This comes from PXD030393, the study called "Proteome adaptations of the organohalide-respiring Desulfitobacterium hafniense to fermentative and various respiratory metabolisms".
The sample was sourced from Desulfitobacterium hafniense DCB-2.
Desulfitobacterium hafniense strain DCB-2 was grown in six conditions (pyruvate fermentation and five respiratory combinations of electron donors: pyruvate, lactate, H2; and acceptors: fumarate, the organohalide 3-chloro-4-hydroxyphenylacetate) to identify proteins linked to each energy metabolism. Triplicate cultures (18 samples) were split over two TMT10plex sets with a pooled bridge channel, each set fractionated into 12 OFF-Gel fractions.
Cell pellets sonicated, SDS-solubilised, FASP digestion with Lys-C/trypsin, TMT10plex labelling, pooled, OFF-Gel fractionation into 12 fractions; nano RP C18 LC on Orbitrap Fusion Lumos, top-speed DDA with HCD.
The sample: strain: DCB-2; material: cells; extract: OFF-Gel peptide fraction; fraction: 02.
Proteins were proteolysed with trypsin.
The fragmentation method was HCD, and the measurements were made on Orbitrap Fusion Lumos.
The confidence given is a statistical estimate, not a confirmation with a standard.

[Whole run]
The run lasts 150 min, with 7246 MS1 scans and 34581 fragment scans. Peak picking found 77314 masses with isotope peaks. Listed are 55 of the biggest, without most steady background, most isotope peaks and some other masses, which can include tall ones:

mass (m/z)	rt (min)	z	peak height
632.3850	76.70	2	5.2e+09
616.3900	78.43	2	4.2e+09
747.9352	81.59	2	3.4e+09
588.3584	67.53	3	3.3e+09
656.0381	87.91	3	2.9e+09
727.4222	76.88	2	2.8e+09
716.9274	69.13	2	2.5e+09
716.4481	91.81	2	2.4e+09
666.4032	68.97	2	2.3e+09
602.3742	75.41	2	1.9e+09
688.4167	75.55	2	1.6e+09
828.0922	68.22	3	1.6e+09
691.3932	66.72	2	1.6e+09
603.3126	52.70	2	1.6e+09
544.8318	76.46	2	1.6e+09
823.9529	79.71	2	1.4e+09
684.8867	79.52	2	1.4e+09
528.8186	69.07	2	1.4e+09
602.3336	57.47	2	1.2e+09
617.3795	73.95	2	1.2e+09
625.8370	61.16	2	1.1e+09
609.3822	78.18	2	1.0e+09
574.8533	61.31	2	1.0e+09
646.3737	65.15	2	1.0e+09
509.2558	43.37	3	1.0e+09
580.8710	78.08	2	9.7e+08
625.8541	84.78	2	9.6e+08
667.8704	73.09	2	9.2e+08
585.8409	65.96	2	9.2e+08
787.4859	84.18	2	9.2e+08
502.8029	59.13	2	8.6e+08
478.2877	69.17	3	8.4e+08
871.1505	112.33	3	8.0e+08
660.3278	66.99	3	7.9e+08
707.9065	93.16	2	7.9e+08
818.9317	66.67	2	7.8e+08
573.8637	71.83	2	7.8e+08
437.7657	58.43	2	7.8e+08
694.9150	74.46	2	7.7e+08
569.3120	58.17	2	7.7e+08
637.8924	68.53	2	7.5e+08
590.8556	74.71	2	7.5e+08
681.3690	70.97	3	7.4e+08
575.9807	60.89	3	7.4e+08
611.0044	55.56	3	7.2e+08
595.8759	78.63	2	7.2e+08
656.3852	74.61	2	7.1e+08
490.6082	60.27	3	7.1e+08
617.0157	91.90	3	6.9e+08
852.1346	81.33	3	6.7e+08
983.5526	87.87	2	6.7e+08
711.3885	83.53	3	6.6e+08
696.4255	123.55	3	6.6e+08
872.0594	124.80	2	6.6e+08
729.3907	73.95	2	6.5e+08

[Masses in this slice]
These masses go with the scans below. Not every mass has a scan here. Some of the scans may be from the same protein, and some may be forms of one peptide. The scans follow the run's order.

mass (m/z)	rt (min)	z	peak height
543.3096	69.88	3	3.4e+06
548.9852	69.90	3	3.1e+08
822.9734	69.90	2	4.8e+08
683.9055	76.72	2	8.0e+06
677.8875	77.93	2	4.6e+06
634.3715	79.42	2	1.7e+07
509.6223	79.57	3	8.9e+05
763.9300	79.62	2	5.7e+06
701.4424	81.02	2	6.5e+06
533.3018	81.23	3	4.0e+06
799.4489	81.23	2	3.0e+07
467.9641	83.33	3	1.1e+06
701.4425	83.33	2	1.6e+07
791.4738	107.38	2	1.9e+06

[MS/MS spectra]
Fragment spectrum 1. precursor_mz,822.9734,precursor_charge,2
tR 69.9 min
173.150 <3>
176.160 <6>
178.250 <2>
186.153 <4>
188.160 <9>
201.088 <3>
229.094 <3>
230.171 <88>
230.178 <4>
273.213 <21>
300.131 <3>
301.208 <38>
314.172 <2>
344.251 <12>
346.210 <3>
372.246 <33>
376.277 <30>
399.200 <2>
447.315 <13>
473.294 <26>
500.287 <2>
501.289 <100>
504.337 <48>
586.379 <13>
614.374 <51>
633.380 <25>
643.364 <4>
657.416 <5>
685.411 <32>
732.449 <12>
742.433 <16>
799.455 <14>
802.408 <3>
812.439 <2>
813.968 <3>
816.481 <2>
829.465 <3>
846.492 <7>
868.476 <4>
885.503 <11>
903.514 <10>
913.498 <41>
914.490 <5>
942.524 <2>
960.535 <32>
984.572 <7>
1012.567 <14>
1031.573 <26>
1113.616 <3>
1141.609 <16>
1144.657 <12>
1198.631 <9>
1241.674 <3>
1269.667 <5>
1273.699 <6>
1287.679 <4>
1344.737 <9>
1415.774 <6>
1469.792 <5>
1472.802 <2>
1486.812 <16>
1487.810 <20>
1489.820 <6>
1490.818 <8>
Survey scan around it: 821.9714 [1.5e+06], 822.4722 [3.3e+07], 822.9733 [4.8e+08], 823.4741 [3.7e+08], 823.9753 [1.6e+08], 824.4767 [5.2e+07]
First choice: (+229.16)-AAELAGGNVEGAK(+229.16) (0.99)
Interpreted peaks: 376.277 y1 +K(+229.16), 447.315 y2 +A, 504.337 y3 +G, 633.380 y4 +E, 732.449 y5 +V, 846.492 y6 +N, 903.514 y7 +G, 960.535 y8 +G, 1031.573 y9 +A, 1144.657 y10 +L, 1273.699 y11 +E, 1344.737 y12 +A, 301.208 b1 +(+229.16)-A, 372.246 b2 +A, 501.289 b3 +E, 614.374 b4 +L, 685.411 b5 +A, 742.433 b6 +G, 799.455 b7 +G, 913.498 b8 +N, 1012.567 b9 +V, 1141.609 b10 +E, 1198.631 b11 +G, 1269.667 b12 +A, 829.465 y6-17, 885.503 y7-18, 942.524 y8-18, 273.213 a1, 344.251 a2, 473.294 a3, 586.379 a4, 657.416 a5, 984.572 a9, 1113.616 a10, 1241.674 a12, 813.968 prec-18(2+), 201.088 AE internal, 229.094 GGN internal, 300.131 AGGN internal, 314.172 AEL internal, 230.171 tag ion

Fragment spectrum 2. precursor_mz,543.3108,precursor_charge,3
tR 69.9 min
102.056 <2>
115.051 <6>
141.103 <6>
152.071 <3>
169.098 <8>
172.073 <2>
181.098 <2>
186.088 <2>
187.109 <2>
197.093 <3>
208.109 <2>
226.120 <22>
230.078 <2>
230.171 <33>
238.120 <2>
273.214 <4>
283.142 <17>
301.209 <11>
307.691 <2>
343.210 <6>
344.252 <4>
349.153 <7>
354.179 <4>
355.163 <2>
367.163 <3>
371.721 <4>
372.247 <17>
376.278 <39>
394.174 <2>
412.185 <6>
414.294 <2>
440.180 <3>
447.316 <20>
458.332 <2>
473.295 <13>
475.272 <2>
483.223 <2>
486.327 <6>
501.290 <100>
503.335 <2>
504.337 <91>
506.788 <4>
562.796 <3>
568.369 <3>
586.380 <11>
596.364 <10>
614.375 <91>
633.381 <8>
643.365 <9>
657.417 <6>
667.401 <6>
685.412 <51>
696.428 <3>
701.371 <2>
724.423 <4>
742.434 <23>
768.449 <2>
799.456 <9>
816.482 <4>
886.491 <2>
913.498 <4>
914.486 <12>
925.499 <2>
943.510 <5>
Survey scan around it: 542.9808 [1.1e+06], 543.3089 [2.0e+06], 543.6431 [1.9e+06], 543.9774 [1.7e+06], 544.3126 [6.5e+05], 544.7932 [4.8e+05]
Compared with scan 1, this peptide measures about 17.02 Da lighter. Shared peaks include that scan's b4, b5, b6, b7, y1, y2, y3 and y4. Shifted by that mass: that scan's y7 to 886.491, y8 to 943.510.
First choice: (+229.16)-AAELAGGN(-17.03)VEGAK(+229.16) (0.55)
Interpreted peaks: 376.278 y1 +K(+229.16), 447.316 y2 +A, 504.337 y3 +G, 633.381 y4 +E, 886.491 y7 +GN(-17.03)V, 943.510 y8 +G, 301.209 b1 +(+229.16)-A, 372.247 b2 +A, 501.290 b3 +E, 614.375 b4 +L, 685.412 b5 +A, 742.434 b6 +G, 799.456 b7 +G, 486.327 y3-18, 925.499 y8-18, 596.364 b4-18, 667.401 b5-18, 724.423 b6-18, 273.214 a1, 344.252 a2, 473.295 a3, 586.380 a4, 657.417 a5, 115.051 GG internal, 169.098 N(-17.03)V-28 internal, 186.088 AGG internal, 197.093 N(-17.03)V internal, 102.056 Imm-E, 230.171 tag ion

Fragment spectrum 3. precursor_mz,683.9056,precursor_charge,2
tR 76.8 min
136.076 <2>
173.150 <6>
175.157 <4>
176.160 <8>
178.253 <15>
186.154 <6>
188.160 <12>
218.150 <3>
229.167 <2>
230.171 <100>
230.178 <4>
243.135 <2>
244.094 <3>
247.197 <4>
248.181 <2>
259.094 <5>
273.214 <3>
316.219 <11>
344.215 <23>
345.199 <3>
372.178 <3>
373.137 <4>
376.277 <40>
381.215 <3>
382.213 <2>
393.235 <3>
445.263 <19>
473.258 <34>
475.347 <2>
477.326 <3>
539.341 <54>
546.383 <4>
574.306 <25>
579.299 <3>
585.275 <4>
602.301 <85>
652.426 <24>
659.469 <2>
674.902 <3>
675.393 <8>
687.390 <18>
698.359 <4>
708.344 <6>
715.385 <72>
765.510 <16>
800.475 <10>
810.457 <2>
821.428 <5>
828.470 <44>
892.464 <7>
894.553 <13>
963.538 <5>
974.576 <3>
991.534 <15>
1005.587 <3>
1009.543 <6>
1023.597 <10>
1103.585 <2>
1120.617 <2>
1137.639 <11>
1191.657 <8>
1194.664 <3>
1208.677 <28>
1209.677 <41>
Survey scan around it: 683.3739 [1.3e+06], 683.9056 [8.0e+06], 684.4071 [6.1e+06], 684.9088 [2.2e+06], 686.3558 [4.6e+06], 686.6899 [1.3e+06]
First choice: (+229.16)-NEELIYK(+229.16) (0.99)
Interpreted peaks: 376.277 y1 +K(+229.16), 539.341 y2 +Y, 652.426 y3 +I, 765.510 y4 +L, 894.553 y5 +E, 1023.597 y6 +E, 344.215 b1 +(+229.16)-N, 473.258 b2 +E, 602.301 b3 +E, 715.385 b4 +L, 828.470 b5 +I, 991.534 b6 +Y, 1005.587 y6-18, 585.275 b3-17, 698.359 b4-17, 810.457 b5-18, 316.219 a1, 445.263 a2, 574.306 a3, 687.390 a4, 800.475 a5, 963.538 a6, 674.902 prec-18(2+), 675.393 prec-17(2+), 243.135 EL internal, 259.094 EE internal, 372.178 EEL internal, 136.076 Imm-Y, 230.171 tag ion

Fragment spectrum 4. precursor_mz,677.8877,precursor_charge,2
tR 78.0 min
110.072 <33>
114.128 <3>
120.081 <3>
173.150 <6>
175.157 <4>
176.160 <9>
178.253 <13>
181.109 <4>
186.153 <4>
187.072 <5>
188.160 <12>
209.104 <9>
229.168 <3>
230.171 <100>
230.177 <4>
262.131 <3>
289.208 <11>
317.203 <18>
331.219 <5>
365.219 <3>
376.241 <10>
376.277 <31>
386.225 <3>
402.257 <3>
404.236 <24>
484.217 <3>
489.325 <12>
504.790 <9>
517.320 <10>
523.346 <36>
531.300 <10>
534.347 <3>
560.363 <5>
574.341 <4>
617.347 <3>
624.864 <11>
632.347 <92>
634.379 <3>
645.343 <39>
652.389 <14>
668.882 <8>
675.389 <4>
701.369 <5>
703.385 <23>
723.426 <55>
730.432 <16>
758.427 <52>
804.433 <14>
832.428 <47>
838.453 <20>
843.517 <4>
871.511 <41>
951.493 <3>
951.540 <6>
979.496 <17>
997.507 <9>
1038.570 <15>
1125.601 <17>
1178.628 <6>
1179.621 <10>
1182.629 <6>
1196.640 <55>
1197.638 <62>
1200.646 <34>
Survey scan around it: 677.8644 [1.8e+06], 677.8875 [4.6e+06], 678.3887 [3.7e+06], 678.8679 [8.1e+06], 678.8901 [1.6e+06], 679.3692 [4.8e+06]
First choice: (+229.16)-SSLDAEFK(+229.16) (0.99)
Interpreted peaks: 376.277 y1 +K(+229.16), 523.346 y2 +F, 652.389 y3 +E, 723.426 y4 +A, 838.453 y5 +D, 951.540 y6 +L, 1038.570 y7 +S, 317.203 b1 +(+229.16)-S, 404.236 b2 +S, 517.320 b3 +L, 632.347 b4 +D, 703.385 b5 +A, 832.428 b6 +E, 979.496 b7 +F, 634.379 y3-18, 386.225 b2-18, 289.208 a1, 376.241 a2, 489.325 a3, 675.389 a5, 804.433 a6, 668.882 prec-18(2+), 187.072 DA internal, 120.081 Imm-F, 230.171 tag ion

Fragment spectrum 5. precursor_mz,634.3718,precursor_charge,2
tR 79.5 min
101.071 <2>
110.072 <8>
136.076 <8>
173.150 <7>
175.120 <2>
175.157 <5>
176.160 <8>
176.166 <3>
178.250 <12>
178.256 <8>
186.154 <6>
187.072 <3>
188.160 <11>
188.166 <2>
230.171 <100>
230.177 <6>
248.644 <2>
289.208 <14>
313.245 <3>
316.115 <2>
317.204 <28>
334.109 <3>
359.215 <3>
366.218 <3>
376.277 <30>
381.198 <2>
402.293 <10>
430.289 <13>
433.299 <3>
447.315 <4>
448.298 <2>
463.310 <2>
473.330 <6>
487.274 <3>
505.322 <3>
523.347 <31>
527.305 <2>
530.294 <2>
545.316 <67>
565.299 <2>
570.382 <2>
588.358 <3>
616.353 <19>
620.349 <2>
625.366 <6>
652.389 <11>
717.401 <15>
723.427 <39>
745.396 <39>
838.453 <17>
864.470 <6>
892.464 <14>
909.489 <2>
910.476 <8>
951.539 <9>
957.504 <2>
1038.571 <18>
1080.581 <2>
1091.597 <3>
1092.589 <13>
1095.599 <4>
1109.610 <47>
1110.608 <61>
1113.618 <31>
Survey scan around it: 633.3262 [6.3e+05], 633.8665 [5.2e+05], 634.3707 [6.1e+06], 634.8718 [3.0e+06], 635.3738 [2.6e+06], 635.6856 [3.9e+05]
Compared with scan 4, the neutral mass is about 87.03 Da lighter. The peaks in common include scan 4's b1, y1, y2, y3, y4, y5 and y6. Shifted by that mass: scan 4's b3 to 430.289 (b2 here), b4 to 545.316 (b3 here), b5 to 616.353 (b4 here), b6 to 745.396 (b5 here), b7 to 892.464 (b6 here).
First choice: (+229.16)-SLDAEFK(+229.16) (0.99)
Interpreted peaks: 376.277 y1 +K(+229.16), 523.347 y2 +F, 652.389 y3 +E, 723.427 y4 +A, 838.453 y5 +D, 951.539 y6 +L, 317.204 b1 +(+229.16)-S, 430.289 b2 +L, 545.316 b3 +D, 616.353 b4 +A, 745.396 b5 +E, 892.464 b6 +F, 527.305 b3-18, 289.208 a1, 402.293 a2, 588.358 a4, 717.401 a5, 864.470 a6, 625.366 prec-18(2+), 187.072 DA internal, 316.115 DAE internal, 230.171 tag ion

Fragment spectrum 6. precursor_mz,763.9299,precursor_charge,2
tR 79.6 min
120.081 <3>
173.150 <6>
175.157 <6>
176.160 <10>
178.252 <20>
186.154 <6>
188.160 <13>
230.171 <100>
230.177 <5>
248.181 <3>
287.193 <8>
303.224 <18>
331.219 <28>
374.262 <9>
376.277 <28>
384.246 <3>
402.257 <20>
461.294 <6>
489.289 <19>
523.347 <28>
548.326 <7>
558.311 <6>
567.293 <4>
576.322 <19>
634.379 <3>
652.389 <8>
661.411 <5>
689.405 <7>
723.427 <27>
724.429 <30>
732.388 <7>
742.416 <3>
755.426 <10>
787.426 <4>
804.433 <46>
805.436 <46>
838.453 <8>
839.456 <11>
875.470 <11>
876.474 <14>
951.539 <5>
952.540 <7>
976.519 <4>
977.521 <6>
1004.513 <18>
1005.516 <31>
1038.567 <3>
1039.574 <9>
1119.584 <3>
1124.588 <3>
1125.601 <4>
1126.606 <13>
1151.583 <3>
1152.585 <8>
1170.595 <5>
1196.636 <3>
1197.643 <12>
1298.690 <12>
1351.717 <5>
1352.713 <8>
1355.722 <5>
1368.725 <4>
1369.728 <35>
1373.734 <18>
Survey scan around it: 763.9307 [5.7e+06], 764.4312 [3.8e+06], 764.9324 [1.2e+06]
Against scan 4, the neutral mass is about 172.08 Da heavier. Recurring here: that scan's y1, y2, y3, y4, y5, y6 and y7. Shifted by that mass: that scan's b1 to 489.289 (b3 here), b2 to 576.322 (b4 here), b3 to 689.405 (b5 here), b4 to 804.433 (b6 here), b5 to 875.470 (b7 here).
First choice: (+229.16)-TASSLDAEFK(+229.16) (0.99)
Interpreted peaks: 376.277 y1 +K(+229.16), 523.347 y2 +F, 652.389 y3 +E, 723.427 y4 +A, 838.453 y5 +D, 951.539 y6 +L, 1038.567 y7 +S, 1125.601 y8 +S, 1196.636 y9 +A, 331.219 b1 +(+229.16)-T, 402.257 b2 +A, 489.289 b3 +S, 576.322 b4 +S, 689.405 b5 +L, 804.433 b6 +D, 875.470 b7 +A, 1004.513 b8 +E, 1151.583 b9 +F, 634.379 y3-18, 384.246 b2-18, 558.311 b4-18, 303.224 a1, 374.262 a2, 461.294 a3, 548.326 a4, 661.411 a5, 976.519 a8, 120.081 Imm-F, 230.171 tag ion, 805.436 b6 iso1

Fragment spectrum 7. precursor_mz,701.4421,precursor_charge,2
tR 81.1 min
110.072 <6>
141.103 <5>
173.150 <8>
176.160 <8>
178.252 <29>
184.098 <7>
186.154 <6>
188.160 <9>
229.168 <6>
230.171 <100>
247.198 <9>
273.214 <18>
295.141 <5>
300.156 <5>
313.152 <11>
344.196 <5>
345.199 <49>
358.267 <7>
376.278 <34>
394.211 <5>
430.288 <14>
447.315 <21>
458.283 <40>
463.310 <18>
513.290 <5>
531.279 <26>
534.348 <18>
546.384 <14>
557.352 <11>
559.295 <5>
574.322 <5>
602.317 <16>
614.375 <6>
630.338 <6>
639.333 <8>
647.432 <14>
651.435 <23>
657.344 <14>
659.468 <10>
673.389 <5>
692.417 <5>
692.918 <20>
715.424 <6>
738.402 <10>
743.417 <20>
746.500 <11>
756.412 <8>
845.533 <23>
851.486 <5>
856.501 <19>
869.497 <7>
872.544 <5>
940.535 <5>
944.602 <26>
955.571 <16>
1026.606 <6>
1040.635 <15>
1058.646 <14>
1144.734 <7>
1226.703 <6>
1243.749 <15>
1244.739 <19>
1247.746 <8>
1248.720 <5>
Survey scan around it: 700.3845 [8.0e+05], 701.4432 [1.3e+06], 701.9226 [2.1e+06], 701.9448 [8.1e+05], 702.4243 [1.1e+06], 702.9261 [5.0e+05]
First choice: (+229.16)-K(+100.02)VGELVAK(+229.16) (0.90)
Interpreted peaks: 376.278 y1 +K(+229.16), 447.315 y2 +A, 546.384 y3 +V, 659.468 y4 +L, 845.533 y6 +GE, 944.602 y7 +V, 458.283 b1 +(+229.16)-K(+100.02), 557.352 b2 +V, 614.375 b3 +G, 743.417 b4 +E, 856.501 b5 +L, 955.571 b6 +V, 1026.606 b7 +A, 358.267 y1-18, 430.288 a1, 715.424 a4, 300.156 GEL internal, 230.171 tag ion

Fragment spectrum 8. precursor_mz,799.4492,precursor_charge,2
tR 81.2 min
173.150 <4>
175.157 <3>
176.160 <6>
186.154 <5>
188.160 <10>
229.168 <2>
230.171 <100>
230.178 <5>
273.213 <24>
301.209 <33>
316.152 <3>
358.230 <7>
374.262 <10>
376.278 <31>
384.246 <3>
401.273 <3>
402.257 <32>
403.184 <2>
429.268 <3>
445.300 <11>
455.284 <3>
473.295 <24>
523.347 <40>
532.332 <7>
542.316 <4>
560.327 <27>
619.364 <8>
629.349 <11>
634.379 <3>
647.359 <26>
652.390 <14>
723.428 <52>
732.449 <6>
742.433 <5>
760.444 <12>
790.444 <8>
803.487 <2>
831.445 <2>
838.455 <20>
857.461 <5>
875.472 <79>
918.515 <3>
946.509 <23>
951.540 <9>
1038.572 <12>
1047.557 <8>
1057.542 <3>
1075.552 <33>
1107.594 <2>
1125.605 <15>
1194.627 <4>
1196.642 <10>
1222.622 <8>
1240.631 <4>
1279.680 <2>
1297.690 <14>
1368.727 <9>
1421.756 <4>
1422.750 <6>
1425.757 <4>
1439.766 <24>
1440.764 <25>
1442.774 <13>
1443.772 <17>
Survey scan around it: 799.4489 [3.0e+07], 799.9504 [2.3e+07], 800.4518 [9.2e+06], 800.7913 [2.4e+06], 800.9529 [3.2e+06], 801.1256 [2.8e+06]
Compared with scan 6, the neutral mass is about 71.04 Da heavier. Recurring here: scan 6's y2, y3, y4, y5, y6, y7, y8 and y9. Shifted by that mass: scan 6's b1 to 402.257 (b2 here), b2 to 473.295 (b3 here), b3 to 560.327 (b4 here), b4 to 647.359 (b5 here), b5 to 760.444 (b6 here).
First choice: (+229.16)-ATASSLDAEFK(+229.16) (0.99)
Interpreted peaks: 376.278 y1 +K(+229.16), 523.347 y2 +F, 652.390 y3 +E, 723.428 y4 +A, 838.455 y5 +D, 951.540 y6 +L, 1038.572 y7 +S, 1125.605 y8 +S, 1196.642 y9 +A, 1297.690 y10 +T, 301.209 b1 +(+229.16)-A, 402.257 b2 +T, 473.295 b3 +A, 560.327 b4 +S, 647.359 b5 +S, 760.444 b6 +L, 875.472 b7 +D, 946.509 b8 +A, 1075.552 b9 +E, 1222.622 b10 +F, 634.379 y3-18, 1107.594 y8-18, 1279.680 y10-18, 384.246 b2-18, 455.284 b3-18, 542.316 b4-18, 629.349 b5-18, 742.433 b6-18, 857.461 b7-18, 1057.542 b9-18, 273.213 a1, 374.262 a2, 445.300 a3, 532.332 a4, 619.364 a5, 732.449 a6, 918.515 a8, 1047.557 a9, 1194.627 a10, 790.444 prec-18(2+), 316.152 SLD internal, 403.184 SSLD internal, 230.171 tag ion

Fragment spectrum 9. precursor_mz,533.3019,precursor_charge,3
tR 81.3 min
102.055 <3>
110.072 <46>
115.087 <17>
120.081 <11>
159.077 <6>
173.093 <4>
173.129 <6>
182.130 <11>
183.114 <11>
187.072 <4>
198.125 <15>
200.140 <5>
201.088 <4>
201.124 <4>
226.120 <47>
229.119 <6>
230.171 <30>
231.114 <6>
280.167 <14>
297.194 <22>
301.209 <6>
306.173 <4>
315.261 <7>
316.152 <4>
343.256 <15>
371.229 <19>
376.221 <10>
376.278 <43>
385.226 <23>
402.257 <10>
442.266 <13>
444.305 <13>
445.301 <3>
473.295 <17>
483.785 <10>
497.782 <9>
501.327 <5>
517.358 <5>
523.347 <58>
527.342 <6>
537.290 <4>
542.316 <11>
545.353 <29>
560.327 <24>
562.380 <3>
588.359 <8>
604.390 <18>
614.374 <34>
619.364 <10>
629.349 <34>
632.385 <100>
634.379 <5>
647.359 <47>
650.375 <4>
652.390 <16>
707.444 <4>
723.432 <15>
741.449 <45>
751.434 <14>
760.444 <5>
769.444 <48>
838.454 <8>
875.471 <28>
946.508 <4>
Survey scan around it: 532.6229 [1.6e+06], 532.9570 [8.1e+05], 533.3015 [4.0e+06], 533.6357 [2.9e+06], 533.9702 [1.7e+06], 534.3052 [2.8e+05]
The same neutral mass as scan 8, in a different charge state and at about the same time. The peaks in common include that scan's b6, b7, b8, y1, y2, y3, y4 and y5.
First choice: (+229.16)-ATASSLDAEFK(+229.16) (0.99)
Interpreted peaks: 376.278 y1 +K(+229.16), 523.347 y2 +F, 652.390 y3 +E, 723.432 y4 +A, 838.454 y5 +D, 301.209 b1 +(+229.16)-A, 402.257 b2 +T, 473.295 b3 +A, 560.327 b4 +S, 647.359 b5 +S, 760.444 b6 +L, 875.471 b7 +D, 946.508 b8 +A, 634.379 y3-18, 542.316 b4-18, 629.349 b5-18, 445.301 a3, 619.364 a5, 316.152 SLD internal, 102.055 Imm-E, 120.081 Imm-F, 230.171 tag ion

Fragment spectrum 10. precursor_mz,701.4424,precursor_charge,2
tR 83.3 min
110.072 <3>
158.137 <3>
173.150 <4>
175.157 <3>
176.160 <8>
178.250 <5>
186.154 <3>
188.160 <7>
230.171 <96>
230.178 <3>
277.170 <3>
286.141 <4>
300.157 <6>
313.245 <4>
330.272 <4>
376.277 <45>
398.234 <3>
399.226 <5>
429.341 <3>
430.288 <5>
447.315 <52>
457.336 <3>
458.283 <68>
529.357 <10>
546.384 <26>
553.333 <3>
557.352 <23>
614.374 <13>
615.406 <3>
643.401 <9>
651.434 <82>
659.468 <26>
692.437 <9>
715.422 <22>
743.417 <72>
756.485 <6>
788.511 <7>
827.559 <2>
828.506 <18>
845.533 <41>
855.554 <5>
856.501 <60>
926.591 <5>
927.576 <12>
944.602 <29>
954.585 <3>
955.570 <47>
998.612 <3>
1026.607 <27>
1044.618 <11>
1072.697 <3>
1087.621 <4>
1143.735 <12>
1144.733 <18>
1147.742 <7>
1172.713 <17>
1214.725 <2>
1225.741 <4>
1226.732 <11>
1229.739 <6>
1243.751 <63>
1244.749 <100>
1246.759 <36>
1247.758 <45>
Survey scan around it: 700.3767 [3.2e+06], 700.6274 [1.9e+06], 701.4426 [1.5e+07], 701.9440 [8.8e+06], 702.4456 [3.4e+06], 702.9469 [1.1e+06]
Same precursor as scan 7, but 2 min later. Recurring here: that scan's b6, b7, y1, y2, y3, y4, y6 and y7.
First choice: (+229.16)-K(+100.02)VGELVAK(+229.16) (0.90)
Interpreted peaks: 376.277 y1 +K(+229.16), 447.315 y2 +A, 546.384 y3 +V, 659.468 y4 +L, 788.511 y5 +E, 845.533 y6 +G, 944.602 y7 +V, 458.283 b1 +(+229.16)-K(+100.02), 557.352 b2 +V, 614.374 b3 +G, 743.417 b4 +E, 856.501 b5 +L, 955.570 b6 +V, 1026.607 b7 +A, 828.506 y6-17, 926.591 y7-18, 927.576 y7-17, 430.288 a1, 529.357 a2, 715.422 a4, 998.612 a7, 692.437 prec-18(2+), 286.141 VGE internal, 300.157 GEL internal, 399.226 VGEL internal, 230.171 tag ion

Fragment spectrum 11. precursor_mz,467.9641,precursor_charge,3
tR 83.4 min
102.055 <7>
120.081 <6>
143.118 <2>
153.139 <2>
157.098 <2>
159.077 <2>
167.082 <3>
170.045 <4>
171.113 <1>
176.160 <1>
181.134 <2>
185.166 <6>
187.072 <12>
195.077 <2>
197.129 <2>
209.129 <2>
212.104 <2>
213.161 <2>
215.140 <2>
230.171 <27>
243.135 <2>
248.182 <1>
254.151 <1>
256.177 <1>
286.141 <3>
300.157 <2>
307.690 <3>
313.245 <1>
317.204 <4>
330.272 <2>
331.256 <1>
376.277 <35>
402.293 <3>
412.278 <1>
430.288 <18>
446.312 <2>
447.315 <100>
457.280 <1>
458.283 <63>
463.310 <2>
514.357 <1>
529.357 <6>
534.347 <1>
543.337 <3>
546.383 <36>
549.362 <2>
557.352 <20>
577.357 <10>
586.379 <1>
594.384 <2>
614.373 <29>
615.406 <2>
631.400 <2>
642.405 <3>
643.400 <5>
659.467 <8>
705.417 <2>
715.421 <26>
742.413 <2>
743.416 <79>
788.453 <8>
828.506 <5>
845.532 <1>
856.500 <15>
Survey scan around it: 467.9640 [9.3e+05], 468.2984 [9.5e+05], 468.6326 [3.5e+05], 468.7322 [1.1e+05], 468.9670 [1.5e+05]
The same neutral mass as scan 10, in a different charge state and at about the same time. Shared peaks include scan 10's b3, b4, b5, y1, y2, y3, y4 and y6.
First choice: (+229.16)-K(+100.02)VGELVAK(+229.16) (0.90)
Interpreted peaks: 376.277 y1 +K(+229.16), 447.315 y2 +A, 546.383 y3 +V, 659.467 y4 +L, 845.532 y6 +GE, 458.283 b1 +(+229.16)-K(+100.02), 557.352 b2 +V, 614.373 b3 +G, 307.690 b3(2+), 743.416 b4 +E, 856.500 b5 +L, 828.506 y6-17, 430.288 a1, 529.357 a2, 586.379 a3, 715.421 a4, 143.118 VA-28 internal, 157.098 VG internal, 159.077 GE-28 internal, 171.113 VA internal, 185.166 LV-28 internal, 187.072 GE internal, 213.161 LV internal, 215.140 EL-28 internal, 243.135 EL internal, 286.141 VGE internal, 300.157 GEL internal, 102.055 Imm-E, 230.171 tag ion

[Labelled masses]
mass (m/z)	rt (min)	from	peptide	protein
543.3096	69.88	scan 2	(+229.16)-AAELAGGN(-17.03)VEGAK(+229.16) (uncertain)	rplR, if the peptide is right
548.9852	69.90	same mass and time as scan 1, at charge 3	(+229.16)-AAELAGGNVEGAK(+229.16)	rplR
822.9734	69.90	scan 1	(+229.16)-AAELAGGNVEGAK(+229.16)	rplR
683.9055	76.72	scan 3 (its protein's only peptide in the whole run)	(+229.16)-NEELIYK(+229.16)	Polysaccharide deacetylase (B8FYX0) (rests on one peptide)
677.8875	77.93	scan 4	(+229.16)-SSLDAEFK(+229.16)	rplR
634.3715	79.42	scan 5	(+229.16)-SLDAEFK(+229.16)	rplR
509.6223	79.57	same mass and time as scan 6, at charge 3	(+229.16)-TASSLDAEFK(+229.16)	rplR
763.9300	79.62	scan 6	(+229.16)-TASSLDAEFK(+229.16)	rplR
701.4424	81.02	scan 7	(+229.16)-K(+100.02)VGELVAK(+229.16)	rplR
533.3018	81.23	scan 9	(+229.16)-ATASSLDAEFK(+229.16)	rplR
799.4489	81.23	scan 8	(+229.16)-ATASSLDAEFK(+229.16)	rplR
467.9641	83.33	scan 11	(+229.16)-K(+100.02)VGELVAK(+229.16)	rplR
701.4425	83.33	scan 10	(+229.16)-K(+100.02)VGELVAK(+229.16)	rplR
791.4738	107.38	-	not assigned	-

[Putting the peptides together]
- Scans 1, 4, 5, 6, 7, 8, 9, 10 and 11: 6 peptides of Large ribosomal subunit protein uL18 (rplR, B8G1Y2). These scans cover residues 54-85 of its 122 residues. Scan 2 may belong here too.